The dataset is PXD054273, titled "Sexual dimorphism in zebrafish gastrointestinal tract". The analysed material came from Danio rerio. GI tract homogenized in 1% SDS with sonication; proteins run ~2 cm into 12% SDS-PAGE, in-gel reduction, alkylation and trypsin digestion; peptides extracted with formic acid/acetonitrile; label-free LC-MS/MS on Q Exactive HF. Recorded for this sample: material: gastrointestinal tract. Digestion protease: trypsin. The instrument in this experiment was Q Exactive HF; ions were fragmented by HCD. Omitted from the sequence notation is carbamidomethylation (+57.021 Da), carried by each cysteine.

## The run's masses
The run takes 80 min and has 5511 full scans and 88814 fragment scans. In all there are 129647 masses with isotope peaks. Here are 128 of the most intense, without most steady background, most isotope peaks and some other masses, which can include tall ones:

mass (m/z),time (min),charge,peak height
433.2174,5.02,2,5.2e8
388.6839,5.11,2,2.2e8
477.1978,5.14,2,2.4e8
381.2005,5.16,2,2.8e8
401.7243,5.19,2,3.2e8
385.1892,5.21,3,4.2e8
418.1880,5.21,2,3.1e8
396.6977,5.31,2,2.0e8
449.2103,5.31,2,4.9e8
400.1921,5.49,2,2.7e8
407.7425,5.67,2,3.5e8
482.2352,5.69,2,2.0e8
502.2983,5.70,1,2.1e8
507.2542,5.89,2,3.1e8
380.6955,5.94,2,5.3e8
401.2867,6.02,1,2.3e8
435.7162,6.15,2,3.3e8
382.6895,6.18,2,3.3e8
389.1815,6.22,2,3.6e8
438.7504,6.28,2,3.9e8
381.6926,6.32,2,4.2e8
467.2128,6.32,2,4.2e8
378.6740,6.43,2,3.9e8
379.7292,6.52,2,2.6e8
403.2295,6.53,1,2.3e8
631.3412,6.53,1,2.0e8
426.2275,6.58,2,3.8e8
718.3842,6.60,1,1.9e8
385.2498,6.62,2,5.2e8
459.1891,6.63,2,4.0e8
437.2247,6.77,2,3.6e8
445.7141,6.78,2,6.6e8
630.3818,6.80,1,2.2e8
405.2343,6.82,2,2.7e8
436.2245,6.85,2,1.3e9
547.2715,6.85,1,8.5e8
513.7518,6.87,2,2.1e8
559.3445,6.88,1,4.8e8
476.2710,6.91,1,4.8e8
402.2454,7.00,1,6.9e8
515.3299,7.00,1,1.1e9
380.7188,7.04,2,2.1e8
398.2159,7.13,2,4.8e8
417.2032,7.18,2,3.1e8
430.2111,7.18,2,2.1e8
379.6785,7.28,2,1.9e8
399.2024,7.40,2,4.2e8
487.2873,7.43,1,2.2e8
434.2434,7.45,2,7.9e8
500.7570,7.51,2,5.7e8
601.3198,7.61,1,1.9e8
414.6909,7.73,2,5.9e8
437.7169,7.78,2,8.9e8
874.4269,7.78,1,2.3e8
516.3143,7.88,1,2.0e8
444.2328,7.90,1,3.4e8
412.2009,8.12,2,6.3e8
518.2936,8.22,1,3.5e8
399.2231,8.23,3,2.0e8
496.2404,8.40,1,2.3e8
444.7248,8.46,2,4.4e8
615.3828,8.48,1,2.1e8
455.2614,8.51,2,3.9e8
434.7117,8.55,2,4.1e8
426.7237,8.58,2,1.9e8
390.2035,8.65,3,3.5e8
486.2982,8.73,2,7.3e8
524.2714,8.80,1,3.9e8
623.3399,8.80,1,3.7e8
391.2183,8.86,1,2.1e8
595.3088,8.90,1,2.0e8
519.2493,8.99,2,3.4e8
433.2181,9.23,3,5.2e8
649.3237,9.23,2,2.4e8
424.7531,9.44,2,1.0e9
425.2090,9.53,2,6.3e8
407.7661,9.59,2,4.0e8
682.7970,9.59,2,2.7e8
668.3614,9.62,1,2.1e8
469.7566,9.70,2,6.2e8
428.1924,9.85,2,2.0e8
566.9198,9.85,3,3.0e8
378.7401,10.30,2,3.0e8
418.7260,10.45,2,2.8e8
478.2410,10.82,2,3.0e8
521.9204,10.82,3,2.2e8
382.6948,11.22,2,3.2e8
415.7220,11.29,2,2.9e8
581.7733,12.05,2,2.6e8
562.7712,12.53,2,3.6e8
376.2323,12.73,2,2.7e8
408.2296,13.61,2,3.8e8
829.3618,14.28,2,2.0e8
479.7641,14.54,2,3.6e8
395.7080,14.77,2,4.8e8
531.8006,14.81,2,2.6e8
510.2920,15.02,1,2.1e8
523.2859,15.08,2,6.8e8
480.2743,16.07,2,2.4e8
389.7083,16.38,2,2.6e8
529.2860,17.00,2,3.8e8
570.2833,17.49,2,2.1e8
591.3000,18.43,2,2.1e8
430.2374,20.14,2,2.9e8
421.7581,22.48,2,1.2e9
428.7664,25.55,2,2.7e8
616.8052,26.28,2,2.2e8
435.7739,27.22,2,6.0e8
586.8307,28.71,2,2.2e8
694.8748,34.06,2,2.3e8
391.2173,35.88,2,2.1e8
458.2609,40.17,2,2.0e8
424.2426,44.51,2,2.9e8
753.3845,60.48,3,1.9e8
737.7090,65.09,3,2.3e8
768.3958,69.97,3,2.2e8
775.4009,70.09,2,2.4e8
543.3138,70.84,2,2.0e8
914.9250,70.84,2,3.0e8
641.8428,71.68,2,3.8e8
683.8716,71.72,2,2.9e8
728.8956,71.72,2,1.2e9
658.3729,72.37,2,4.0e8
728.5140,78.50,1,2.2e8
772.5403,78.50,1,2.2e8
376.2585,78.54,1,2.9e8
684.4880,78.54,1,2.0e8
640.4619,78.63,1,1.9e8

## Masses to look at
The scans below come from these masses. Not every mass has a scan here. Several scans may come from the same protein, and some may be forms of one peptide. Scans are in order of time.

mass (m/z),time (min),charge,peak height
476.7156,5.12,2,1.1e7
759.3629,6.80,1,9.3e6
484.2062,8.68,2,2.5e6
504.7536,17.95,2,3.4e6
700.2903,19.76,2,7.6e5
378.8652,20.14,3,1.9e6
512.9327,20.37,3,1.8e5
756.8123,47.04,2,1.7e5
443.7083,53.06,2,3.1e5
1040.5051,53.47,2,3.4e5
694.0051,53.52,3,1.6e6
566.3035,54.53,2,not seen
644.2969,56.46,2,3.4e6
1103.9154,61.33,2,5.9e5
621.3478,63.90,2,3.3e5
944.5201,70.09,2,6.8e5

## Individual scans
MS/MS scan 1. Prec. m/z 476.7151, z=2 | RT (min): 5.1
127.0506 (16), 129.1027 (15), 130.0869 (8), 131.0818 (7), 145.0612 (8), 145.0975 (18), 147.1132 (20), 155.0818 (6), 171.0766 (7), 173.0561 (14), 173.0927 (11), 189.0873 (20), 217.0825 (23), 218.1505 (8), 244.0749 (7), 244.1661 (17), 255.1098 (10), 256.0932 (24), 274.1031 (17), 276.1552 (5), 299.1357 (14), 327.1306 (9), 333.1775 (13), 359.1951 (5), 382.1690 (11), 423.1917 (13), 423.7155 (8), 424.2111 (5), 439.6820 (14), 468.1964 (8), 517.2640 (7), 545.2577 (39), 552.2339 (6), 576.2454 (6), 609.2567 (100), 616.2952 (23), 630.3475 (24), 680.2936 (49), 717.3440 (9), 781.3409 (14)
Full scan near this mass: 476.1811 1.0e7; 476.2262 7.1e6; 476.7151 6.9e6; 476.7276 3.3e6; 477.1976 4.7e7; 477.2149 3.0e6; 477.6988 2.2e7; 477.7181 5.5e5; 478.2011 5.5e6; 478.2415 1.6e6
Assignments: no assignments
Ranking: no reliable match
Part of the spectrum fits: GDTAGEM(+15.99)EK (2+, m/z 477.20): y1 147.1132, b2 173.0561, b3 274.1031, y2 276.1552, y3 423.1917, y4 552.2339, y5 609.2567, y6 680.2936, y7 781.3409

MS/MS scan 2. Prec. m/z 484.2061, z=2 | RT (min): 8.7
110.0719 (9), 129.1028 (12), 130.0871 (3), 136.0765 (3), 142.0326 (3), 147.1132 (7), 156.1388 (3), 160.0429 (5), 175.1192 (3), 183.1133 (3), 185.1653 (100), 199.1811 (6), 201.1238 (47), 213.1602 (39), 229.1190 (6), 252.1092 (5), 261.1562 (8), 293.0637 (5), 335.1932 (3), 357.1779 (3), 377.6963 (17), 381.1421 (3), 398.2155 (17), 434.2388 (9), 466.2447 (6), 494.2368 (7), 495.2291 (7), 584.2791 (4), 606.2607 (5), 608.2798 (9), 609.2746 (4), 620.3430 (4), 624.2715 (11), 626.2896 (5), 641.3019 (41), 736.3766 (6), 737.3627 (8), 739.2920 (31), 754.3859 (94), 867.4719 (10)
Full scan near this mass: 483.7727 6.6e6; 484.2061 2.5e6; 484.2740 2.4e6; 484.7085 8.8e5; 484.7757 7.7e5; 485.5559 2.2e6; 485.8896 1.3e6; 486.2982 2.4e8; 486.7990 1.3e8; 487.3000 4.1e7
Assignments:
147.1132	y1
335.1932	y3
495.2291	y4
624.2715	y5
739.2920	y6
229.1190	b2
129.1028	y1-H2O
130.0871	y1-NH3
606.2607	y5-H2O
201.1238	a2
Ranking:
#1 DLDECSTK (secure, 99%)
Source protein: Fibrillin-1 (fbn1, A0AC58HW06)

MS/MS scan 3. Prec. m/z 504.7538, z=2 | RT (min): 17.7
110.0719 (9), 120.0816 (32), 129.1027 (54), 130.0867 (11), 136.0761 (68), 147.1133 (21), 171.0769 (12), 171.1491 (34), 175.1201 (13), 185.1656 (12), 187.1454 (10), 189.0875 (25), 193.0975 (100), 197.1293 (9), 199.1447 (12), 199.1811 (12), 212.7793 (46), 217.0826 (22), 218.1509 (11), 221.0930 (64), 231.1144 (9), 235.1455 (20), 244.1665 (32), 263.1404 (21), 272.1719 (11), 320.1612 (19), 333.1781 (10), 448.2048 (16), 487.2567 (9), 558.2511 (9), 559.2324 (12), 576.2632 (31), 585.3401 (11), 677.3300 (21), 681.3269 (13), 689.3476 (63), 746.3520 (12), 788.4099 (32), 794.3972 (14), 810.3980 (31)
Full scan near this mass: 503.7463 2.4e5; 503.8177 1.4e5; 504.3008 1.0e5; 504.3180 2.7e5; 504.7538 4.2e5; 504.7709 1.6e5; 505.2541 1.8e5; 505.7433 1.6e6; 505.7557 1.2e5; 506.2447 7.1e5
Assignments:
147.1133	y1
218.1509	y2
333.1781	y3
448.2048	y4
576.2632	y5
689.3476	y6
788.4099	y7
221.0930	b2
320.1612	b3
129.1027	y1-H2O
130.0867	y1-NH3
558.2511	y5-H2O
559.2324	y5-NH3
193.0975	a2
235.1455	internal-YV-CO
263.1404	internal-YV
136.0761	Y immonium
Ranking:
#1 GYVLQDDAK (secure, 99%)
Source protein: Fibrillin-1 (fbn1, A0AC58HW06)

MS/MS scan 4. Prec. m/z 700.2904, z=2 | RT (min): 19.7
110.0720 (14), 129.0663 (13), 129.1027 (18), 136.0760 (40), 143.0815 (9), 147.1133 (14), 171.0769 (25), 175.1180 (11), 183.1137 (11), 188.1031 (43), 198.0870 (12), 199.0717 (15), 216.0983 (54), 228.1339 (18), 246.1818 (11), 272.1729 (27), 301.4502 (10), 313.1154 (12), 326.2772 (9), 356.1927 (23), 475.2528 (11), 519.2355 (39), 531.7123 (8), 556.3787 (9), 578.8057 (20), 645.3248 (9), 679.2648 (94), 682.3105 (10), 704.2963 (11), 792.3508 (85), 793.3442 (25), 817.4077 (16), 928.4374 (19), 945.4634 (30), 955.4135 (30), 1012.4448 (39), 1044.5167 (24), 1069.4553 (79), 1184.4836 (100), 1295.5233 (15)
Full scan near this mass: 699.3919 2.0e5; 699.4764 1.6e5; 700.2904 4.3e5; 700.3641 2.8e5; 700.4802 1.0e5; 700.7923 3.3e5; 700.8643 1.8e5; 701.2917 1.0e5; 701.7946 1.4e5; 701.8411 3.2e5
Assignments:
175.1180	y1
272.1729	y2
519.2355	y4
679.2648	y5
792.3508	y6
955.4135	y7
1012.4448	y8
1069.4553	y9
1184.4836	y10
216.0983	b2
198.0870	b2-H2O
199.0717	b2-NH3
313.1154	b3-H2O
704.2963	b7-NH3
188.1031	a2
136.0760	Y immonium
Ranking:
#1 NTDGGYLCSCPR (secure, 99%)
Source protein: Fibrillin-1 (fbn1, A0AC58HW06)

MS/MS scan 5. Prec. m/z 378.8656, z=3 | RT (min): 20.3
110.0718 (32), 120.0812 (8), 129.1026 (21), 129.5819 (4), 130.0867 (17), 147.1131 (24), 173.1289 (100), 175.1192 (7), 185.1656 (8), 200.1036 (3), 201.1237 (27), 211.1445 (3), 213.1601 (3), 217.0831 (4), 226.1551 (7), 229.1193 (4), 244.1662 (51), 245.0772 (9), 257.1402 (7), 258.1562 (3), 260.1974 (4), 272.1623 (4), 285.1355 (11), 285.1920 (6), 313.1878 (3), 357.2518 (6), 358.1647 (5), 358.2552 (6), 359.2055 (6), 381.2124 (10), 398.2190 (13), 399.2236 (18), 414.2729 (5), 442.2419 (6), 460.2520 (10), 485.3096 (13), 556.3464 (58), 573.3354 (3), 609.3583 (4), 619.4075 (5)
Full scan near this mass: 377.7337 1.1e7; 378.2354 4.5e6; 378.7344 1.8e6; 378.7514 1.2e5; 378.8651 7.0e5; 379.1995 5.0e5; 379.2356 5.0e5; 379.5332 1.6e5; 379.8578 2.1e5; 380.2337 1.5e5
Assignments: no assignments
Ranking: none found

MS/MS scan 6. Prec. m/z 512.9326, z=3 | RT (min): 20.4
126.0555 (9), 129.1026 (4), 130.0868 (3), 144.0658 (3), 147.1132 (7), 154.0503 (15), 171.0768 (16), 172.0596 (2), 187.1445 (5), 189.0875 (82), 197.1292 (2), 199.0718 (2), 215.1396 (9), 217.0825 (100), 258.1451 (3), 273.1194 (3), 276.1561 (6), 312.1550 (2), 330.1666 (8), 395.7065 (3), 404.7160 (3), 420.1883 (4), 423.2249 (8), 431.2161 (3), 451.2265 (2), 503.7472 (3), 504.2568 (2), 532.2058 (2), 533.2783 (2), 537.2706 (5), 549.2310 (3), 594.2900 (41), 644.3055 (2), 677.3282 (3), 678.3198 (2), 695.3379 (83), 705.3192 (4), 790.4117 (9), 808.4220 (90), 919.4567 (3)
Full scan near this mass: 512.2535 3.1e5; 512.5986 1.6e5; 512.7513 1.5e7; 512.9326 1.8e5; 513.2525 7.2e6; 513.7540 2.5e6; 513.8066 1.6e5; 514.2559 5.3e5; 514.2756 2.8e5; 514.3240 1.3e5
Assignments: no assignments
Ranking: unassigned
Part of the spectrum fits: SELTGNFEK (2+, m/z 512.75): y1 147.1132, b2 217.0825, y2 276.1561, b3 330.1666, y3 423.2249, b4 431.2161, y4 537.2706, y5 594.2900, y6 695.3379, y7 808.4220

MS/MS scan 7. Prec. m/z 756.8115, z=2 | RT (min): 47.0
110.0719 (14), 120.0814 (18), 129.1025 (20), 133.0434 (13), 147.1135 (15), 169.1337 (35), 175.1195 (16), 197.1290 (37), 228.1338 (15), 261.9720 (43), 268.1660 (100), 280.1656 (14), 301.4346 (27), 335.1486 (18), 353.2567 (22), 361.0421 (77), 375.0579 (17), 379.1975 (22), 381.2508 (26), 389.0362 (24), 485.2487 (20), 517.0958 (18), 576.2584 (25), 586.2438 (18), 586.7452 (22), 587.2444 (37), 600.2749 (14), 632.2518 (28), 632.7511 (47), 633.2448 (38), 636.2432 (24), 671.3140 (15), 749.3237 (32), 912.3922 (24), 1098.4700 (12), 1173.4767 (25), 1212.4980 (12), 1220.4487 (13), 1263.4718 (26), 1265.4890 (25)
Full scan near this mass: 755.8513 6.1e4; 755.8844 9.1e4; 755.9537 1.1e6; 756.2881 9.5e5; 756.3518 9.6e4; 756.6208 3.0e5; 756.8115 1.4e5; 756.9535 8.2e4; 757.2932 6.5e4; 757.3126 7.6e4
Assignments:
175.1195	y1
335.1486	y2
636.2432	y5
749.3237	y6
912.3922	y7
1098.4700	y8
1212.4980	y9
133.0434	C(cam) immonium
Ranking:
#1 NDANWYLGEDCR (probable, 90%)
Source protein: Uncharacterized protein si:ch211-196f2.3 (si:ch211-196f2.3, A0AC58G481)

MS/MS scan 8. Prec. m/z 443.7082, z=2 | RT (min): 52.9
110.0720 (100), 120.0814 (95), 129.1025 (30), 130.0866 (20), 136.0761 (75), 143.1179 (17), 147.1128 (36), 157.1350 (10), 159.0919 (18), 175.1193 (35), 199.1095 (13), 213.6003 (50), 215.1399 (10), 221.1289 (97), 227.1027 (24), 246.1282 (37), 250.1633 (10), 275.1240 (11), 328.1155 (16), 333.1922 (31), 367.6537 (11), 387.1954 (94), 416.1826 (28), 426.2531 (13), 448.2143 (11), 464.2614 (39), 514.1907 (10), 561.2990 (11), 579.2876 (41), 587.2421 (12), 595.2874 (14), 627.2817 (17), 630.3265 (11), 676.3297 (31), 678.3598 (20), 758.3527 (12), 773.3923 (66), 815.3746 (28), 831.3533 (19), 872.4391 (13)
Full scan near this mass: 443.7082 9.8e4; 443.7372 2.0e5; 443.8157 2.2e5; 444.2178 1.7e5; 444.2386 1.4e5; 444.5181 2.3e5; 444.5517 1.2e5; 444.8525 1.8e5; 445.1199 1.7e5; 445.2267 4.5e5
Assignments:
147.1128	y1
333.1922	y2
448.2143	y3
595.2874	y4
758.3527	y5
815.3746	y6
129.1025	y1-H2O
130.0866	y1-NH3
120.0814	F immonium
136.0761	Y immonium
159.0919	W immonium
Ranking:
#1 AGYFDWK (secure, 99%)
Source protein: Exocyst complex component 2 isoform X1 (exoc2, A0AC58I1H7)

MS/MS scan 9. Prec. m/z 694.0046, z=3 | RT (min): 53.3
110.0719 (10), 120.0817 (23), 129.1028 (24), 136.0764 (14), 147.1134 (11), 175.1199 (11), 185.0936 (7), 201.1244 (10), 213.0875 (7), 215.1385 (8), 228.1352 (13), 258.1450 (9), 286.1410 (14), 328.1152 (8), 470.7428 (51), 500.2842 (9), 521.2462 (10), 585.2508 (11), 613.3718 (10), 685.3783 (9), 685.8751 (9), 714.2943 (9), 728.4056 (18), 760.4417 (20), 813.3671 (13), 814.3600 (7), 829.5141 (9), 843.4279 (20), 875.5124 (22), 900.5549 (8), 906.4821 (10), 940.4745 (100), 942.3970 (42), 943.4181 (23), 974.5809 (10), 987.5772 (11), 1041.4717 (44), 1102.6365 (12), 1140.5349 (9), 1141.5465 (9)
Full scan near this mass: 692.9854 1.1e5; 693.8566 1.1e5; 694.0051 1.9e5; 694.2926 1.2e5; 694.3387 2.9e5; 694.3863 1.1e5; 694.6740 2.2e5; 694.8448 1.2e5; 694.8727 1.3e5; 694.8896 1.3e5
Assignments:
215.1385	y2
500.2842	y4
613.3718	y5
728.4056	y6
843.4279	y7
940.4745	y8
470.7428	y8++
585.2508	b5
714.2943	b6
813.3671	b7
942.3970	b8
1041.4717	b9
521.2462	b9++
1140.5349	b10
185.0936	internal-PD-CO
213.0875	internal-PD
328.1152	internal-PDD
110.0719	H immonium
1141.5465	b10 iso1
Ranking:
#1 TCSHVEVEVVPDDIERPV (secure, 99%)
Source protein: Uncharacterized protein si:ch211-196f2.3 (si:ch211-196f2.3, A0AC58G481)

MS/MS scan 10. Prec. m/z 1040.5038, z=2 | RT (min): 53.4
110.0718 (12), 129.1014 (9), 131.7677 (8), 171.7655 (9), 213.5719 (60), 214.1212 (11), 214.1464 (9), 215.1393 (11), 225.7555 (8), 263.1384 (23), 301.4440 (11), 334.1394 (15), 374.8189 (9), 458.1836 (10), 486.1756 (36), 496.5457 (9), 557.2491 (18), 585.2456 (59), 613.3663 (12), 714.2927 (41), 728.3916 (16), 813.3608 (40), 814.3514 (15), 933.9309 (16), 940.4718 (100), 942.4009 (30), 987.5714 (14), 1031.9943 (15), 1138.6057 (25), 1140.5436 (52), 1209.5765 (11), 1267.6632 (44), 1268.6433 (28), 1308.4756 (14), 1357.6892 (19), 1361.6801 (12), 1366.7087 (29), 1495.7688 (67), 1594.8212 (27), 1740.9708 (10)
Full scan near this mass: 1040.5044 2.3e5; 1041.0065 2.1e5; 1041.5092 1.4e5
The same neutral mass as scan 9, at another charge and at about the same time. The peaks in common include that scan's b6, b7, b8, b10, y2, y5, y6 and y8.
Assignments:
215.1393	y2
613.3663	y5
728.3916	y6
940.4718	y8
1138.6057	y10
1267.6632	y11
1366.7087	y12
1495.7688	y13
1594.8212	y14
486.1756	b4
585.2456	b5
714.2927	b6
813.3608	b7
942.4009	b8
1140.5436	b10
458.1836	a4
557.2491	a5
1031.9943	precursor-NH3++
110.0718	H immonium
Ranking:
#1 TCSHVEVEVVPDDIERPV (secure, 99%)
Source protein: Uncharacterized protein si:ch211-196f2.3 (si:ch211-196f2.3, A0AC58G481)

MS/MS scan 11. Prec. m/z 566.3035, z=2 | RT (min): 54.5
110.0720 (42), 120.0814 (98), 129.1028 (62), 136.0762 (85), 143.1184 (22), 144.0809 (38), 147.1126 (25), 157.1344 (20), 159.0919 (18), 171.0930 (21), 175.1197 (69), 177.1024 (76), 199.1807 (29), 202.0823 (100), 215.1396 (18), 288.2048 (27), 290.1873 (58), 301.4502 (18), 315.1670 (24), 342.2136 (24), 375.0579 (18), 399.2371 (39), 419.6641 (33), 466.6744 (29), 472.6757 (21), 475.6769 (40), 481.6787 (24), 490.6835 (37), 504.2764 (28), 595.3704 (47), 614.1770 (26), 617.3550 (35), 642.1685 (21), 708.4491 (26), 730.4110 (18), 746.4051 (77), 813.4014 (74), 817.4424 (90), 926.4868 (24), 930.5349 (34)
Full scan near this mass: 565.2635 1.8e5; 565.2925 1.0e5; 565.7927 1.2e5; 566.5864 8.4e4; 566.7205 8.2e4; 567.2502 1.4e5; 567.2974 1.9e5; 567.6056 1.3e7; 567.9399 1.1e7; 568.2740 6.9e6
Assignments:
175.1197	y1
504.2764	y4
617.3550	y5
746.4051	y6
817.4424	y7
930.5349	y8
202.0823	b2
315.1670	b3
Ranking:
#1 SNLAEIISER (secure, 99%)
Source protein: Phosphatidylinositol glycan anchor biosynthesis class U protein precursor (pigu, D5MQ15)

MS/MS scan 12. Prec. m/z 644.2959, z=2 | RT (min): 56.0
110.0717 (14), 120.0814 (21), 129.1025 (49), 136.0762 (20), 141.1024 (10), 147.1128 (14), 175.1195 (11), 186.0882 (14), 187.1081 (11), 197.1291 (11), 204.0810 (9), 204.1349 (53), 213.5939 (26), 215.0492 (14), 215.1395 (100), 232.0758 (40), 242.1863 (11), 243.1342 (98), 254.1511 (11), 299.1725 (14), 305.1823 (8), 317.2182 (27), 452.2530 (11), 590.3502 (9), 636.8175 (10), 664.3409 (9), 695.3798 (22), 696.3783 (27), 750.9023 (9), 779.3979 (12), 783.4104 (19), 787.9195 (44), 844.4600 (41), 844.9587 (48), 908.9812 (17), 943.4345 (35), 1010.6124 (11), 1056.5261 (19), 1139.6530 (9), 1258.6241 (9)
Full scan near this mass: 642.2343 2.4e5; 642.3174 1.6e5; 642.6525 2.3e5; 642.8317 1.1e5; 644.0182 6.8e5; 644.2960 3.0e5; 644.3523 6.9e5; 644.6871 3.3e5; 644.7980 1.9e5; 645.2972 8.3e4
Assignments:
147.1128	y1
204.1349	y2
305.1823	y3
452.2530	y4
696.3783	y6
783.4104	y7
943.4345	y8
1056.5261	y9
232.0758	b2
129.1025	y1-H2O
187.1081	y2-NH3
204.0810	a2
120.0814	F immonium
Ranking:
#1 ACLCSPFFTGK (secure, 99%)
Source protein: Uncharacterized protein si:ch211-196f2.3 (si:ch211-196f2.3, A0AC58G481)

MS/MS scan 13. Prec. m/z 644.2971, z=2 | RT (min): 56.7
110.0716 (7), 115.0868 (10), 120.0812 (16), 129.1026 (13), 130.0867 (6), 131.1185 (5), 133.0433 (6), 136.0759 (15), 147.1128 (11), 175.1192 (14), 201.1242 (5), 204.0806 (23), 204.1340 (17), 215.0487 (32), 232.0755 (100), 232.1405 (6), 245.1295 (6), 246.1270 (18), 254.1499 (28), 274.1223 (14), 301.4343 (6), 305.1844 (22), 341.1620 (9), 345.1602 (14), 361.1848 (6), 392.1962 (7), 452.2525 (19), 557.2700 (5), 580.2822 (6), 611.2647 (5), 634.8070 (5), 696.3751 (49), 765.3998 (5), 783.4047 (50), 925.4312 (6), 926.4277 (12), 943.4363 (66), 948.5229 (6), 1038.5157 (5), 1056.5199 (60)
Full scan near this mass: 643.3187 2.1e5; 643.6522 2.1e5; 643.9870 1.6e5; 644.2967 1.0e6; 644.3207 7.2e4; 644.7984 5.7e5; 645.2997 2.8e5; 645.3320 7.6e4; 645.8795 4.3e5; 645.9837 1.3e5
Same precursor as scan 12. Shared peaks include that scan's y1, y2, y3, y4, y6, y7, y8 and y9.
Assignments:
147.1128	y1
204.1340	y2
305.1844	y3
452.2525	y4
696.3751	y6
783.4047	y7
943.4363	y8
1056.5199	y9
232.0755	b2
345.1602	b3
129.1026	y1-H2O
130.0867	y1-NH3
765.3998	y7-H2O
925.4312	y8-H2O
1038.5157	y9-H2O
204.0806	a2
245.1295	internal-PF
246.1270	internal-CL-CO
274.1223	internal-CL
392.1962	internal-PFF
120.0812	F immonium
133.0433	C(cam) immonium
Ranking:
#1 ACLCSPFFTGK (secure, 99%)
Source protein: Uncharacterized protein si:ch211-196f2.3 (si:ch211-196f2.3, A0AC58G481)

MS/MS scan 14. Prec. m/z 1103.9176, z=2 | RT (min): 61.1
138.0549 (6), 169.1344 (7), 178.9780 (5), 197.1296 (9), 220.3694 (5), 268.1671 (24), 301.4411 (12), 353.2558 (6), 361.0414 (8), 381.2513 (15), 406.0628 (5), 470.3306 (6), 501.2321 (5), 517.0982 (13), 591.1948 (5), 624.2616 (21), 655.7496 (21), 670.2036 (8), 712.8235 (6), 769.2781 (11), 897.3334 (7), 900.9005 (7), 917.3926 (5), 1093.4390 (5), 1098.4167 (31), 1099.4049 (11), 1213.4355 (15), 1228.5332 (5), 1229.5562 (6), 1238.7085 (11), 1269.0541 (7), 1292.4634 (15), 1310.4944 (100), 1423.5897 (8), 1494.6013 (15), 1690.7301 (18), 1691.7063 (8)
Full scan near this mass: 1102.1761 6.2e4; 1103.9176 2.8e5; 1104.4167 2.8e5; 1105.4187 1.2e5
Assignments: no assignments
Ranking: unknown

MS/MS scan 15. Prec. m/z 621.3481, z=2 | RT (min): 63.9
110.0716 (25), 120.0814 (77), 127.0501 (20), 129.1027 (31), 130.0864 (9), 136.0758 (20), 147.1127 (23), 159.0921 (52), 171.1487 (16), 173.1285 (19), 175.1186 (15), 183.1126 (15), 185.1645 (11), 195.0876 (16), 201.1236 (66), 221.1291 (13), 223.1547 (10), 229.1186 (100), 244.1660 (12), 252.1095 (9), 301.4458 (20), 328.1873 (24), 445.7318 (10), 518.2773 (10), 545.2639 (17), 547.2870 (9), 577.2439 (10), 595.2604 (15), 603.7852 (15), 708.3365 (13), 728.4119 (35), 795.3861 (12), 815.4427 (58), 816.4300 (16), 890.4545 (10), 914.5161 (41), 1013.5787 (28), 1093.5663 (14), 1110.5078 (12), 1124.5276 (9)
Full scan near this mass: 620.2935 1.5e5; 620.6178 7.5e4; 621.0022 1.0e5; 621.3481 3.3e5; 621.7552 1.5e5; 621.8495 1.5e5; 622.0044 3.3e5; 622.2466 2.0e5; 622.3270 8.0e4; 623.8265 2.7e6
Assignments:
147.1127	y1
518.2773	y4
728.4119	y6
815.4427	y7
914.5161	y8
1013.5787	y9
229.1186	b2
328.1873	b3
129.1027	y1-H2O
130.0864	y1-NH3
201.1236	a2
159.0921	W immonium
Ranking:
#1 VEVVSPLNAWK (secure, 99%)
Source protein: Phosphatidylinositol glycan anchor biosynthesis class U protein precursor (pigu, D5MQ15)

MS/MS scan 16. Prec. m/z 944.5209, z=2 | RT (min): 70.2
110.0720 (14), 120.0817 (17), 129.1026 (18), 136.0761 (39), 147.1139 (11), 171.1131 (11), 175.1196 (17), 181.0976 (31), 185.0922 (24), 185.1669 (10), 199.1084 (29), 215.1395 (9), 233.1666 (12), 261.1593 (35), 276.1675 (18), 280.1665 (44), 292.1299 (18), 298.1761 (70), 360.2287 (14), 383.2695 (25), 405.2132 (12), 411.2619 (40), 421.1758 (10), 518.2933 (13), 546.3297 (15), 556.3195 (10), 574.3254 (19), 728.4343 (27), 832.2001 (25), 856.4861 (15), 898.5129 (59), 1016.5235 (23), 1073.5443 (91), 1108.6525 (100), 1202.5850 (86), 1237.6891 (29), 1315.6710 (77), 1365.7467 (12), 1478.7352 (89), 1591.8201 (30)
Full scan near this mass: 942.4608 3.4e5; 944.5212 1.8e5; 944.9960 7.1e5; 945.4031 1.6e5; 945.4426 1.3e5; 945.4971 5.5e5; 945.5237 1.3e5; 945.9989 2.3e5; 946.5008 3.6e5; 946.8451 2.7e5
Assignments:
175.1196	y1
898.5129	y8
1108.6525	y10
1237.6891	y11
1365.7467	y12
261.1593	b2
360.2287	b3
233.1666	a2
421.1758	internal-YQE
120.0817	F immonium
136.0761	Y immonium
Ranking:
#1 FLVYQEPIPTGQLVQR (probable, 90%)
Source protein: Proteasome subunit alpha type (psma2b, B3DG31)

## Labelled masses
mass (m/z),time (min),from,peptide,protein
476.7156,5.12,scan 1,unlabelled,-
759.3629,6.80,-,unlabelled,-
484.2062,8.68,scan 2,DLDECSTK,fbn1
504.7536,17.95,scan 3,GYVLQDDAK,fbn1
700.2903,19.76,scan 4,NTDGGYLCSCPR,fbn1
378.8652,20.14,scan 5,unlabelled,-
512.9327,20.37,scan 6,unlabelled,-
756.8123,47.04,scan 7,NDANWYLGEDCR,si:ch211-196f2.3
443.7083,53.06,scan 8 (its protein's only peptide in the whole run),AGYFDWK,exoc2 (rests on one peptide)
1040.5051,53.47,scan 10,TCSHVEVEVVPDDIERPV,si:ch211-196f2.3
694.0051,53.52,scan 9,TCSHVEVEVVPDDIERPV,si:ch211-196f2.3
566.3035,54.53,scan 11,SNLAEIISER,pigu
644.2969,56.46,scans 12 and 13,ACLCSPFFTGK,si:ch211-196f2.3
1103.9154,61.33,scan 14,unlabelled,-
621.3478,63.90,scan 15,VEVVSPLNAWK,pigu
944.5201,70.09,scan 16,FLVYQEPIPTGQLVQR,psma2b

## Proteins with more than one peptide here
- Scans 2, 3 and 4: 3 peptides of Fibrillin-1 (fbn1, A0AC58HW06). These scans cover residues 2502-2522 and 2526-2533 of its 2898 residues.
- Scans 7, 9, 10, 12 and 13: 3 peptides of Uncharacterized protein si:ch211-196f2.3 (si:ch211-196f2.3, A0AC58G481). These scans cover residues 987-1015 and 1207-1218 of its 1349 residues.
- Scans 11 and 15: 2 peptides of Phosphatidylinositol glycan anchor biosynthesis class U protein precursor (pigu, D5MQ15). These scans cover residues 22-42 of its 435 residues.